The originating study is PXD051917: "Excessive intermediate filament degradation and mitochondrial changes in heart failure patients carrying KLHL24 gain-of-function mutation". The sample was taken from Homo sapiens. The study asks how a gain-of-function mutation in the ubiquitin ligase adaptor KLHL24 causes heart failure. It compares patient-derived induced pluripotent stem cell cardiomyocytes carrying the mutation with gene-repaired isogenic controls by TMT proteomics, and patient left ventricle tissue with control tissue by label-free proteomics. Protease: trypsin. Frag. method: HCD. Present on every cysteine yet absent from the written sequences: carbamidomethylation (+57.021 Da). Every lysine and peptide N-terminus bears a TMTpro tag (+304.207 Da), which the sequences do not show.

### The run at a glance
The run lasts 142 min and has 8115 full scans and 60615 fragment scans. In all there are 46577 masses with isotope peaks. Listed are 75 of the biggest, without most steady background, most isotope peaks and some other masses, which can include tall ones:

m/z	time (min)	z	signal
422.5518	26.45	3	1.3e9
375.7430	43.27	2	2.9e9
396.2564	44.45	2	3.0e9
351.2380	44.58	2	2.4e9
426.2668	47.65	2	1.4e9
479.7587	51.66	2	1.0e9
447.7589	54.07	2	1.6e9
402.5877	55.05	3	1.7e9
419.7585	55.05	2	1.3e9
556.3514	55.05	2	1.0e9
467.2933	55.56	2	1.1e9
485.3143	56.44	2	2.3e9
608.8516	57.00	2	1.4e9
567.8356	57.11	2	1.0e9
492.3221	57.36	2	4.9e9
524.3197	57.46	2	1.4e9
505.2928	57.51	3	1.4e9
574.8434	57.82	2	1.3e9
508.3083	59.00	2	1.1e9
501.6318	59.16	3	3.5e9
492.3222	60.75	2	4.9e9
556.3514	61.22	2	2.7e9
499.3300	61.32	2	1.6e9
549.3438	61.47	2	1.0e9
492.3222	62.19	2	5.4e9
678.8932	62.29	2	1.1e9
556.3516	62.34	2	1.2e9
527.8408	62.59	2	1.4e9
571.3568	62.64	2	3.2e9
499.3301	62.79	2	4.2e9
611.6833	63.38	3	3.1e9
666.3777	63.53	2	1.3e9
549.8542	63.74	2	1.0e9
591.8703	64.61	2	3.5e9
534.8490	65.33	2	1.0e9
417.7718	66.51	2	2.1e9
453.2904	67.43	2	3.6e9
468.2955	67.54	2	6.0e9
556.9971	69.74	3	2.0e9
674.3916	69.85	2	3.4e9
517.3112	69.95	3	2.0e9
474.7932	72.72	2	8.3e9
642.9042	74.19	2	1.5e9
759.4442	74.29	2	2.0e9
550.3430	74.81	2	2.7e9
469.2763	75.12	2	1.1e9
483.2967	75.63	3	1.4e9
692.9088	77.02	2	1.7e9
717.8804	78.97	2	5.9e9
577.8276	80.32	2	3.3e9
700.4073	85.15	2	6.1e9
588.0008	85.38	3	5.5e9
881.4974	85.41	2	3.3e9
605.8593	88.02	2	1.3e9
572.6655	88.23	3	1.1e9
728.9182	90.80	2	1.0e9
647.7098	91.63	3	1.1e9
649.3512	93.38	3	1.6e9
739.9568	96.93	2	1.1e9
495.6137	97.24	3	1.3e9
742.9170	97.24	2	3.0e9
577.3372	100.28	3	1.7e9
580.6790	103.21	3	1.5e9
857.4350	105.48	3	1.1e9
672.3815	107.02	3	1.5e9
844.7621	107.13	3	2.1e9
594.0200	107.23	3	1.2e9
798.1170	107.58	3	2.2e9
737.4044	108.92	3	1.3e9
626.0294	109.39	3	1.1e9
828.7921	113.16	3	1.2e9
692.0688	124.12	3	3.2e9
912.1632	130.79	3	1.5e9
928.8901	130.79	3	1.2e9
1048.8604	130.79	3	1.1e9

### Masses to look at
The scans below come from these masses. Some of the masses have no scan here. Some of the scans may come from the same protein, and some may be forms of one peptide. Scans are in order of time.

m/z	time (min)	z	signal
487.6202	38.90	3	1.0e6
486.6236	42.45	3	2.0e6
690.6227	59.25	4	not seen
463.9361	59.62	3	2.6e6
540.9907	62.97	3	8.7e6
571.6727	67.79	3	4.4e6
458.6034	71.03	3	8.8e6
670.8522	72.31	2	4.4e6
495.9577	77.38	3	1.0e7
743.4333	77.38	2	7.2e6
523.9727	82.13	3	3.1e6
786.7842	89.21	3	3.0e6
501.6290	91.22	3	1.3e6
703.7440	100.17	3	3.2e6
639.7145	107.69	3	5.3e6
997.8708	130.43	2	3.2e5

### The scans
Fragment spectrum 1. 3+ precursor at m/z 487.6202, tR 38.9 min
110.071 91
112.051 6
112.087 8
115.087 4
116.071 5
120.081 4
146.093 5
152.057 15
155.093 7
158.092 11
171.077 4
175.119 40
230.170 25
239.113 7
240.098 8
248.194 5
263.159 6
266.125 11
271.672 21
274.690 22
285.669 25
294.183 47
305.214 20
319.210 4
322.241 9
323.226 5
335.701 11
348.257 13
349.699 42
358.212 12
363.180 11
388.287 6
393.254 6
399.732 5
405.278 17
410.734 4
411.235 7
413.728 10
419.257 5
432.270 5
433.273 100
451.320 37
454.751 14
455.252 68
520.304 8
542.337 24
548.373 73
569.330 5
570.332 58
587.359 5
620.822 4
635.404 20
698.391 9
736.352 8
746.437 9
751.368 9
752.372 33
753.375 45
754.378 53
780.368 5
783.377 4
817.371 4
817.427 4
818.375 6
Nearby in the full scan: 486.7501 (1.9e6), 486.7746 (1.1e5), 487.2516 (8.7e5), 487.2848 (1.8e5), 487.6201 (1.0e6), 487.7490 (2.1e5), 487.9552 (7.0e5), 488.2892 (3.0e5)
Assignments:
451.320 y1 +K
548.373 y2 +P
274.690 y2(2+)
635.404 y3 +S
433.273 b1 +Q
570.332 b2 +H
285.669 b2(2+)
698.391 b3 +Q
349.699 b3(2+)
413.728 b4(2+) +Q
746.437 y4-17
405.278 a1
542.337 a2
266.125 int HQ
110.071 H immonium
305.214 whole tag
Match: QHQQSPK (confidence 0.99)

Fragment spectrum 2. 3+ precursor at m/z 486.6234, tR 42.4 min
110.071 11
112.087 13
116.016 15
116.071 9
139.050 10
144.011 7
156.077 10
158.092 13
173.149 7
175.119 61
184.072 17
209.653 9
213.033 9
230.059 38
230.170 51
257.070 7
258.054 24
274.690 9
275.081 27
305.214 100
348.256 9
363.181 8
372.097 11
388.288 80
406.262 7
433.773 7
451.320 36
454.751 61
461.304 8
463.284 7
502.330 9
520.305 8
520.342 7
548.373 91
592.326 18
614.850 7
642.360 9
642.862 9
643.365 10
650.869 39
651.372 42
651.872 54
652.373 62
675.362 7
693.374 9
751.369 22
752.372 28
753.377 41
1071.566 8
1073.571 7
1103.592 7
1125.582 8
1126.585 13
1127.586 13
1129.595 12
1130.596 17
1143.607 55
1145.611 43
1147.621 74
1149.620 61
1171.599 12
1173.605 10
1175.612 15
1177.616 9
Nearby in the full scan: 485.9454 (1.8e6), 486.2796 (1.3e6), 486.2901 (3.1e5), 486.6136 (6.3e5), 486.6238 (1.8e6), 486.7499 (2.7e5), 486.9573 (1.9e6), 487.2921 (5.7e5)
Assignments:
175.119 y1 +R
433.773 y5(2+)
406.262 b1 +T
463.284 b2 +G
592.326 b3 +E
693.374 b4 +T
158.092 y1-17
675.362 b4-18
112.087 R-17 immonium
305.214 whole tag
Match: TGETASKR (confidence 0.90)

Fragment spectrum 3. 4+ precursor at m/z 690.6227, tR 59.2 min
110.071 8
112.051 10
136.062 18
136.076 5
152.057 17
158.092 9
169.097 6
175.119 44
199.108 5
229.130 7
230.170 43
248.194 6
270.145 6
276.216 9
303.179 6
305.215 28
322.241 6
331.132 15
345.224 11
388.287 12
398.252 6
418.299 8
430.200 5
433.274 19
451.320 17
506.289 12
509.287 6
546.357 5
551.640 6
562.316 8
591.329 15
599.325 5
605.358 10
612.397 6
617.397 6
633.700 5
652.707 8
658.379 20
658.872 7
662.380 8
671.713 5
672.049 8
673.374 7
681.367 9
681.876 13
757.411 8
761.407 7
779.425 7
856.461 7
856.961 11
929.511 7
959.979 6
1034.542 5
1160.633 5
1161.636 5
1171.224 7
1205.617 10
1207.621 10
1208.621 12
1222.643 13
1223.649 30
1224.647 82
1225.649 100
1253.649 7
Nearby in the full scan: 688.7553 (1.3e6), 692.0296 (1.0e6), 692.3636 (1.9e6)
Assignments:
451.320 y1 +K
757.411 y12(2+)
856.461 y14(2+) +PT
1034.542 y18(2+)
506.289 b2 +SN
605.358 b3 +V
779.425 b5 +SS
761.407 b5-18
305.215 whole tag
856.961 y14(2+) isotope
Match: SNVSSPATPTASSSSSTTPTRK (confidence 0.90)

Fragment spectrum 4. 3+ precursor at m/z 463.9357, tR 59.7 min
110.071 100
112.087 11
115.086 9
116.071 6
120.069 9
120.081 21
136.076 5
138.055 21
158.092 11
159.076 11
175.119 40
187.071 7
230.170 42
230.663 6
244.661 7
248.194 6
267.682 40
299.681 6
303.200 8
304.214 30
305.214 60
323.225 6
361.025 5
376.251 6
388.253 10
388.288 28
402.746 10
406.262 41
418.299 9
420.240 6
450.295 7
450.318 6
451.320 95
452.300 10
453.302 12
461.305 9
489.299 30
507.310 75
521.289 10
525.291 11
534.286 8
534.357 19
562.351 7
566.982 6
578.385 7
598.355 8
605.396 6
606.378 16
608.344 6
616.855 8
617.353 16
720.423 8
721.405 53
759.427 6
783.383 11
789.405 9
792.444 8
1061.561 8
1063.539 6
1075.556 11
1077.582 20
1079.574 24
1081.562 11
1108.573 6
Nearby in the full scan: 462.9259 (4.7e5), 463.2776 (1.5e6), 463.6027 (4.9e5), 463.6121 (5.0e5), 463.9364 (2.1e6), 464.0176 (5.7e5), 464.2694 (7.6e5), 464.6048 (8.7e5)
Assignments:
451.320 y1 +K
598.355 y2 +M(+15.99)
299.681 y2(2+)
406.262 b1 +T
507.310 b2 +T
606.378 b3 +V
721.405 b4 +D
792.444 b5 +A
534.357 y2-64
267.682 y2-64(2+)
605.396 y3-64
720.423 y4-64
489.299 b2-18
578.385 a3
305.214 whole tag
Match: TTVDAM(+15.99)K (confidence 0.99)

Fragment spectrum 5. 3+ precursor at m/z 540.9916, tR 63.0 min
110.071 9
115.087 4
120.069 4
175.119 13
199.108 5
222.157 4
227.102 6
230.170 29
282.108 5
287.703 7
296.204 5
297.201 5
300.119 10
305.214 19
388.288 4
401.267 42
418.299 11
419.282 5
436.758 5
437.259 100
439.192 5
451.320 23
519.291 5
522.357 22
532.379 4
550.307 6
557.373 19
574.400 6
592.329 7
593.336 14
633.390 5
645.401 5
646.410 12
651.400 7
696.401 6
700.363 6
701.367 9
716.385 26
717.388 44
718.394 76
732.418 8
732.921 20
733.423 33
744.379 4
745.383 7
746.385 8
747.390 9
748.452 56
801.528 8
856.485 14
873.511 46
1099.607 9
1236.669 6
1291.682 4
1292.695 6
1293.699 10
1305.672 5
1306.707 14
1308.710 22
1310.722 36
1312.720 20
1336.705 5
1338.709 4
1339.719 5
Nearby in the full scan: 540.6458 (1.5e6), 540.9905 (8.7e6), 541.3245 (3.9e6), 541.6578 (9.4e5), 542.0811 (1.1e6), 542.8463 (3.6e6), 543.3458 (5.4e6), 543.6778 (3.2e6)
Assignments:
451.320 y1 +K
522.357 y2 +A
651.400 y3 +E
748.452 y4 +P
418.299 b1 +L
574.400 b2 +R
287.703 b2(2+)
873.511 b5 +PSD
437.259 b5(2+)
1099.607 b7 +PE
550.307 b7(2+)
633.390 y3-18
593.336 y8-18(2+)
557.373 b2-17
856.485 b5-17
282.108 int PSD-18
300.119 int PSD
305.214 whole tag
Match: LRPSDPEAK (confidence 0.99)

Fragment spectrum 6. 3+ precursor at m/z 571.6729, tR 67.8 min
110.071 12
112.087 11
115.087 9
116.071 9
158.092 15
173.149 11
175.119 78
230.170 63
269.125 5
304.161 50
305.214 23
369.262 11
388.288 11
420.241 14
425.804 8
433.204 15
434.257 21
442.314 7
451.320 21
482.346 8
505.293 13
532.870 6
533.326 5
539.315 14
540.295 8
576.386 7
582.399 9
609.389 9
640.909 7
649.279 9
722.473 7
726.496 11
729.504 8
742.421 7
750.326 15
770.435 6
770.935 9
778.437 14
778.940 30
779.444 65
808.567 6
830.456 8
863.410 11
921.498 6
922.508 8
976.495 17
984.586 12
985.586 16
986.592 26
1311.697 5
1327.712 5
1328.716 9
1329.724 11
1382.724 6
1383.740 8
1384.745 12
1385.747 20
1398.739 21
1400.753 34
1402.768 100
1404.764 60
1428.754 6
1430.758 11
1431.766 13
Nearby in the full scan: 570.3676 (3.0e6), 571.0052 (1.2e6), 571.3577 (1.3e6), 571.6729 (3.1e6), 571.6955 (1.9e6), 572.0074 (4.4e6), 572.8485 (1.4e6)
Assignments:
175.119 y1 +R
304.161 y2 +E
433.204 y3 +E
649.279 y5 +SE
750.326 y6 +T
863.410 y7 +I
976.495 y8 +L
369.262 b1(2+) +K
425.804 b2(2+) +L
482.346 b3(2+) +I
532.870 b4(2+) +T
576.386 b5(2+) +S
640.909 b6(2+) +E
158.092 y1-17
112.087 R-17 immonium
305.214 whole tag
Match: KLITSEEER (confidence 0.99)

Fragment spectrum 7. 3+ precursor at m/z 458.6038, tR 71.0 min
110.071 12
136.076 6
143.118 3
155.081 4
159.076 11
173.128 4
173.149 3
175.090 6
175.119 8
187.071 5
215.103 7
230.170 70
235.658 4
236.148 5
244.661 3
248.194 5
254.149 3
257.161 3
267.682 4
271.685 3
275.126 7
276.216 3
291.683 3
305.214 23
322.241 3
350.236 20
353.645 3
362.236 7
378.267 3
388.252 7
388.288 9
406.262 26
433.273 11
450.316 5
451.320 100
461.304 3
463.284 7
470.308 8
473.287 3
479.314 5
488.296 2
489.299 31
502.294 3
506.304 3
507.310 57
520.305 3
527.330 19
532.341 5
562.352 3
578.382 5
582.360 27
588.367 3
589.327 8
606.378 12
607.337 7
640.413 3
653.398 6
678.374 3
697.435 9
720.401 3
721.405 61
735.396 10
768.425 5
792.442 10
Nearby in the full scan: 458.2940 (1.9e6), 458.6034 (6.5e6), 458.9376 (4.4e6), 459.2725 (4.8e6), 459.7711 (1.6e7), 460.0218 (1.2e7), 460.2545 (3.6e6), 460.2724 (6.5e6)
Against scan 4, this peptide measures about 16.00 Da lighter. The peaks in common include scan 4's b1, b2, b3, b4, b5 and y1. Moved by the same mass, divided by the ion's charge: scan 4's y2 to 582.360, y2(2+) to 291.683.
Assignments:
451.320 y1 +K
582.360 y2 +M
291.683 y2(2+)
653.398 y3 +A
768.425 y4 +D
406.262 b1 +T
507.310 b2 +T
606.378 b3 +V
721.405 b4 +D
792.442 b5 +A
489.299 b2-18
588.367 b3-18
378.267 a1
479.314 a2
578.382 a3
159.076 int DA-28
187.071 int DA
215.103 int VD
305.214 whole tag
Match: TTVDAMK (confidence 0.99)

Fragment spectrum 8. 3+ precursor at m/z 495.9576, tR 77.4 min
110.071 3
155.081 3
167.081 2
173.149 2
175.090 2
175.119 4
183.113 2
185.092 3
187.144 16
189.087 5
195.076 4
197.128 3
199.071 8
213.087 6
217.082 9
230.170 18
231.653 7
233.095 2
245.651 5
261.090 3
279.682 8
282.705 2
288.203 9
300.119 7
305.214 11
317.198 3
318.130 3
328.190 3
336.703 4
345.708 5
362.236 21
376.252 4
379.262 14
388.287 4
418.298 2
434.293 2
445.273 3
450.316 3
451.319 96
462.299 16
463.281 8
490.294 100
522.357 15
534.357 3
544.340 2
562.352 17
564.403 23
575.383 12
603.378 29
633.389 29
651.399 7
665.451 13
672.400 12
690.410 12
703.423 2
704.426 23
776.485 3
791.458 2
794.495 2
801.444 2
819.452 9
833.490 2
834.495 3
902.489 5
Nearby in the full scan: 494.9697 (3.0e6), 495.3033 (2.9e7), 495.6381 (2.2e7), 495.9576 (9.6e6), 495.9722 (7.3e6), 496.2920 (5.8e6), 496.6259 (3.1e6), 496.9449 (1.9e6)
Assignments:
451.319 y1 +K
522.357 y2 +A
651.399 y3 +E
376.252 b1 +A
463.281 b2 +S
562.352 b3 +V
633.389 b4 +A
704.426 b5 +A
434.293 y1-17
317.198 y3-18(2+)
445.273 b2-18
544.340 b3-18
534.357 a3
305.214 whole tag
Match: ASVAAMEAK (confidence 0.99)

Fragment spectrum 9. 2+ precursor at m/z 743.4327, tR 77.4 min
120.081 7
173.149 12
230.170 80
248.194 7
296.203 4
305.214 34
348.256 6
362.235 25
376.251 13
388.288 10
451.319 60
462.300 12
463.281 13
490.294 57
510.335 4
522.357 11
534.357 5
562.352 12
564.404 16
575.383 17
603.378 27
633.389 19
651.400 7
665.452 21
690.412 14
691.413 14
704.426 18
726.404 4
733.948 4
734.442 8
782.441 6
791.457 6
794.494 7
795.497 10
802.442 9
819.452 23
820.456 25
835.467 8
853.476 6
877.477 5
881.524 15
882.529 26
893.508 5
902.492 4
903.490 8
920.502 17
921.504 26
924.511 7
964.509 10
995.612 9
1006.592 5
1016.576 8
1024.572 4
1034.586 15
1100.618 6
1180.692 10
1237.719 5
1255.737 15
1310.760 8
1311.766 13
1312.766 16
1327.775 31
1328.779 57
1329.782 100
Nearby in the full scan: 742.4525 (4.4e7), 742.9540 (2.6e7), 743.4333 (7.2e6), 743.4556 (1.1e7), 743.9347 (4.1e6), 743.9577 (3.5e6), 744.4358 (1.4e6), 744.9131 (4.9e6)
Same neutral mass as scan 8, in a different charge state and at about the same time. Shared peaks include that scan's b1, b2, b3, b4, b5, y1, y2 and y3.
Assignments:
451.319 y1 +K
522.357 y2 +A
651.400 y3 +E
782.441 y4 +M
853.476 y5 +A
924.511 y6 +A
376.251 b1 +A
463.281 b2 +S
562.352 b3 +V
633.389 b4 +A
704.426 b5 +A
835.467 b6 +M
964.509 b7 +E
348.256 a1
534.357 a3
305.214 whole tag
Match: ASVAAMEAK (confidence 0.99)

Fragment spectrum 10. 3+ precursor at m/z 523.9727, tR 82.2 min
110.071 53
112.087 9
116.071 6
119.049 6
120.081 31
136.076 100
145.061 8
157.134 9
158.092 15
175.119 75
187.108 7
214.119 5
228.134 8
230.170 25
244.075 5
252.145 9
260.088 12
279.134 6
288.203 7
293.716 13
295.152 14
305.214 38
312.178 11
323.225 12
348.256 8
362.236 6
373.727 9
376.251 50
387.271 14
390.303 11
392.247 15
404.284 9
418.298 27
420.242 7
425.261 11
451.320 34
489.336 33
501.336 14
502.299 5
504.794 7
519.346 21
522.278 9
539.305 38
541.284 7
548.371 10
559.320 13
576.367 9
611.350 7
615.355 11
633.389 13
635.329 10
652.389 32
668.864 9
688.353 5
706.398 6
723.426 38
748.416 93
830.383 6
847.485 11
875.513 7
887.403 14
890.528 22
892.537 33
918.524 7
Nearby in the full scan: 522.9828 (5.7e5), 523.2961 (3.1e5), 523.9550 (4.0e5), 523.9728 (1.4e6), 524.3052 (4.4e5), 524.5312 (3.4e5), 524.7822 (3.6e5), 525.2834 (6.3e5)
Assignments:
175.119 y1 +R
312.178 y2 +H
425.261 y3 +I
539.305 y4 +N
652.389 y5 +L
723.426 y6 +A
376.251 b1 +A
489.336 b2 +L
576.367 b3 +S
633.389 b4 +G
748.416 b5 +D
847.485 b6 +V
918.524 b7 +A
158.092 y1-17
295.152 y2-17
522.278 y4-17
706.398 y6-17
348.256 a1
548.371 a3
890.528 a7
145.061 int SG
228.134 int LN
260.088 int SGD
110.071 H immonium
112.087 R-17 immonium
305.214 whole tag
Match: ALSGDVALNIHR (confidence 0.99)

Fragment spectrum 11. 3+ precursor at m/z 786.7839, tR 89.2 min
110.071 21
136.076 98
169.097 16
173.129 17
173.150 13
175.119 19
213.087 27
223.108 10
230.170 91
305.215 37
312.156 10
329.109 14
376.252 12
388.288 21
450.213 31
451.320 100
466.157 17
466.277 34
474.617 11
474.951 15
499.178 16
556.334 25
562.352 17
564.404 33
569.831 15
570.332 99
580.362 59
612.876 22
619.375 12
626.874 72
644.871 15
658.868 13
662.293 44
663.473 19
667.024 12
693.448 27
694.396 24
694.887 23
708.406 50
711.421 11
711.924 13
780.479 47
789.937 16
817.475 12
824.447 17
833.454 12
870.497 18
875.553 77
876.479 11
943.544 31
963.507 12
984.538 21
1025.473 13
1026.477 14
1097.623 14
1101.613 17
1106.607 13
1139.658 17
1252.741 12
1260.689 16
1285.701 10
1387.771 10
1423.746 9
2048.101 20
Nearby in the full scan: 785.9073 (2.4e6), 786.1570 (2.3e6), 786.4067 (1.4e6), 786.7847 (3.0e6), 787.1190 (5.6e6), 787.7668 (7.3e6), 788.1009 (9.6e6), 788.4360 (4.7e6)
Assignments:
451.320 y1 +K
580.362 y2 +E
693.448 y3 +I
780.479 y4 +S
943.544 y5 +Y
1106.607 y6 +Y
1139.658 b5
570.332 b5(2+)
1252.741 b6 +L
626.874 b6(2+)
708.406 b7(2+) +Y
789.937 b8(2+) +Y
833.454 b9(2+) +S
562.352 y2-18
824.447 b9-18(2+)
136.076 Y immonium
305.215 whole tag
Match: KESGELYYSIEK (confidence 0.99)
Further peaks fit a co-eluting peptide: LASQGDSISSQLGPIHPPPR [z=3] - y1 175.119, y4 466.277, y8 870.497, b6 876.479, b7 963.507, y12 1285.701

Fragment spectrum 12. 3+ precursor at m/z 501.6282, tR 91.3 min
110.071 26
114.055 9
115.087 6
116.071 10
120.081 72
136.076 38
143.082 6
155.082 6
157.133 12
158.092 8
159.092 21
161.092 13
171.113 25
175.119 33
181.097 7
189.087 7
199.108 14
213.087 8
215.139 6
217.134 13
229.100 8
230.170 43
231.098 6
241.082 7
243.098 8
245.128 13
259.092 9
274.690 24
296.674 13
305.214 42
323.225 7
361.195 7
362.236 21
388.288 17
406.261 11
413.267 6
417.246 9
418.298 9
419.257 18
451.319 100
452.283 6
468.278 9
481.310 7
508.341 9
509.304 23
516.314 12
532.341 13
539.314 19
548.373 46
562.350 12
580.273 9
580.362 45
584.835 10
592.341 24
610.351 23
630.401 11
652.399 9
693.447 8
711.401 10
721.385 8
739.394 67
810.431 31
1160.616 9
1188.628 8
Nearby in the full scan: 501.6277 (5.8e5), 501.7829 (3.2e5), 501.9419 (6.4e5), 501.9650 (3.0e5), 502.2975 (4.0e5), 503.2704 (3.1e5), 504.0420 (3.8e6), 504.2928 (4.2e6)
Assignments:
451.319 y1 +K
580.362 y2 +E
693.447 y3 +L
362.236 b1 +G
509.304 b2 +F
610.351 b3 +T
739.394 b4 +E
810.431 b5 +A
562.350 y2-18
592.341 b3-18
721.385 b4-18
481.310 a2
711.401 a4
120.081 F immonium
305.214 whole tag
Match: GFTEALEK (confidence 0.99)

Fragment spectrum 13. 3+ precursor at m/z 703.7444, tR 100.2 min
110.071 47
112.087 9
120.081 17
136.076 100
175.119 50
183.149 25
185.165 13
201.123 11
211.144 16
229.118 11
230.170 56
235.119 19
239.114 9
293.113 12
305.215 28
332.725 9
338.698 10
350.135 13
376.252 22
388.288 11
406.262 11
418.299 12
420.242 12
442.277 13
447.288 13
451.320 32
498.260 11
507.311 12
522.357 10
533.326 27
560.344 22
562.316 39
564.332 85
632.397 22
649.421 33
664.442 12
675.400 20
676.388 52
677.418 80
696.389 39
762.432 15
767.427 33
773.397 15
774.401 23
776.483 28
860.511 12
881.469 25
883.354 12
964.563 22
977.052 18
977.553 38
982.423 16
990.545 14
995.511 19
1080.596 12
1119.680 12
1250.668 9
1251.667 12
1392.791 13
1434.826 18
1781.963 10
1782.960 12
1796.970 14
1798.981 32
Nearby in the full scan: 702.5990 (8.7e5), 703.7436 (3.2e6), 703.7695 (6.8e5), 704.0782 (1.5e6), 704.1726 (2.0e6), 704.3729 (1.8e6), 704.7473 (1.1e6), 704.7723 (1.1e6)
Assignments:
175.119 y1 +R
664.442 y3 +GK
332.725 y3(2+)
1119.680 y7
560.344 y7(2+)
1434.826 y10 +SLD
376.252 b1 +A
447.288 b2 +A
562.316 b3 +D
675.400 b4 +I
762.432 b5 +S
990.545 b7 +LD
112.087 R-17 immonium
305.215 whole tag
Match: AADISLDNLVEGKR (confidence 0.99)

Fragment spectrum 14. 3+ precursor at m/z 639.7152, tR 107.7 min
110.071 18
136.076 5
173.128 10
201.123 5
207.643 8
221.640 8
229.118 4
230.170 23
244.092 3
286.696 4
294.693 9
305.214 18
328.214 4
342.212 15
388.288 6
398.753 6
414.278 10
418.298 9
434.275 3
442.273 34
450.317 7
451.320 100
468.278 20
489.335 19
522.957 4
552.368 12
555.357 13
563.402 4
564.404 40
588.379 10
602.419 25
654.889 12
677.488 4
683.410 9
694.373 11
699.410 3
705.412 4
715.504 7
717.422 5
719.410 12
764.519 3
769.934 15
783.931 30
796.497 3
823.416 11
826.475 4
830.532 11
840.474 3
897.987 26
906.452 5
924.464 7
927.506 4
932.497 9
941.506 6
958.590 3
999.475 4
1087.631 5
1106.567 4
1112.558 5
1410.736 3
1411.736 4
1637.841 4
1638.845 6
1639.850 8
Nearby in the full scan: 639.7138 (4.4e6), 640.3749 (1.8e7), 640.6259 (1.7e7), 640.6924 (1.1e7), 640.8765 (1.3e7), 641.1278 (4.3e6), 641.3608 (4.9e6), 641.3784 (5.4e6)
Assignments:
451.320 y1 +K
588.379 y2 +H
294.693 y2(2+)
717.422 y3 +E
418.298 b1 +L
489.335 b2 +A
602.419 b3 +I
715.504 b4 +L
830.532 b5 +D
958.590 b6 +Q
1087.631 b7 +E
699.410 y3-18
110.071 H immonium
305.214 whole tag
Match: LAILDQELEHK (confidence 0.99)
Further peaks fit a co-eluting peptide: YPEETLSLMTK [z=3] - y2 552.368, y3 683.410, b3 694.373, y4 796.497, b4 823.416, b5 924.464

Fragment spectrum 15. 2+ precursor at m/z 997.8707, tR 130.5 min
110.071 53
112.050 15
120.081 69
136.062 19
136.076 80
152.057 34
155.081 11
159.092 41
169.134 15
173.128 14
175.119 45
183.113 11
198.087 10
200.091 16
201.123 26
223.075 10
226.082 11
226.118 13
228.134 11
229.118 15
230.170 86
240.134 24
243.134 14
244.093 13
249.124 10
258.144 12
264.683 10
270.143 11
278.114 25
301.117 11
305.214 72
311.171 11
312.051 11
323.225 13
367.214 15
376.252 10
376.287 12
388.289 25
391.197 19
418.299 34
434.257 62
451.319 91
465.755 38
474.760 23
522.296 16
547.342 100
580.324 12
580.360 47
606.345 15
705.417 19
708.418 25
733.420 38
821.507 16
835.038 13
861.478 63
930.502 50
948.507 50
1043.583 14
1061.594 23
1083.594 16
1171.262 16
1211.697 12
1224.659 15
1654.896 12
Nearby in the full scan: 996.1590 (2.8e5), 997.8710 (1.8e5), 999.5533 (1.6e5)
Assignments: no assignments
Match: no confident match

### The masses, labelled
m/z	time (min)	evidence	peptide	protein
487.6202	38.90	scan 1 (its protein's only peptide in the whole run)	QHQQSPK	EMSY (rests on one peptide)
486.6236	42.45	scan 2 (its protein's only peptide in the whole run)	TGETASKR	ZFAND1 (rests on one peptide)
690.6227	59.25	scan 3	SNVSSPATPTASSSSSTTPTRK	TP53BP1
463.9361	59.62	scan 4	TTVDAM(+15.99)K	CHMP5
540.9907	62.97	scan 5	LRPSDPEAK	ACOX2
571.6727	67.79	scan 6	KLITSEEER	TP53BP1
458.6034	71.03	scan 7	TTVDAMK	CHMP5
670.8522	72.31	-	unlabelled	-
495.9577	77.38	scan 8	ASVAAMEAK	TP53BP1
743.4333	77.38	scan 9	ASVAAMEAK	TP53BP1
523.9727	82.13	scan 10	ALSGDVALNIHR	ACOX2
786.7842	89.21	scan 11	KESGELYYSIEK	TP53BP1
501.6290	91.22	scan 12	GFTEALEK	ACOX2
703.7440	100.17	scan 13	AADISLDNLVEGKR	TP53BP1
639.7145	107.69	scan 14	LAILDQELEHK	TP53BP1
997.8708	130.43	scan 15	unlabelled	-

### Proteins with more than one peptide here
- Scans 3, 6, 8, 9, 11, 13 and 14: 6 peptides of TP53-binding protein 1 (TP53BP1, Q12888). These scans cover residues 268-276, 731-741, 1563-1574, 1614-1627, 1631-1652 and 1669-1677 of its 1972 residues.
- Scans 5, 10 and 12: 3 peptides of Peroxisomal acyl-coenzyme A oxidase 2 (ACOX2, Q99424). These scans cover residues 109-120, 328-336 and 554-561 of its 681 residues.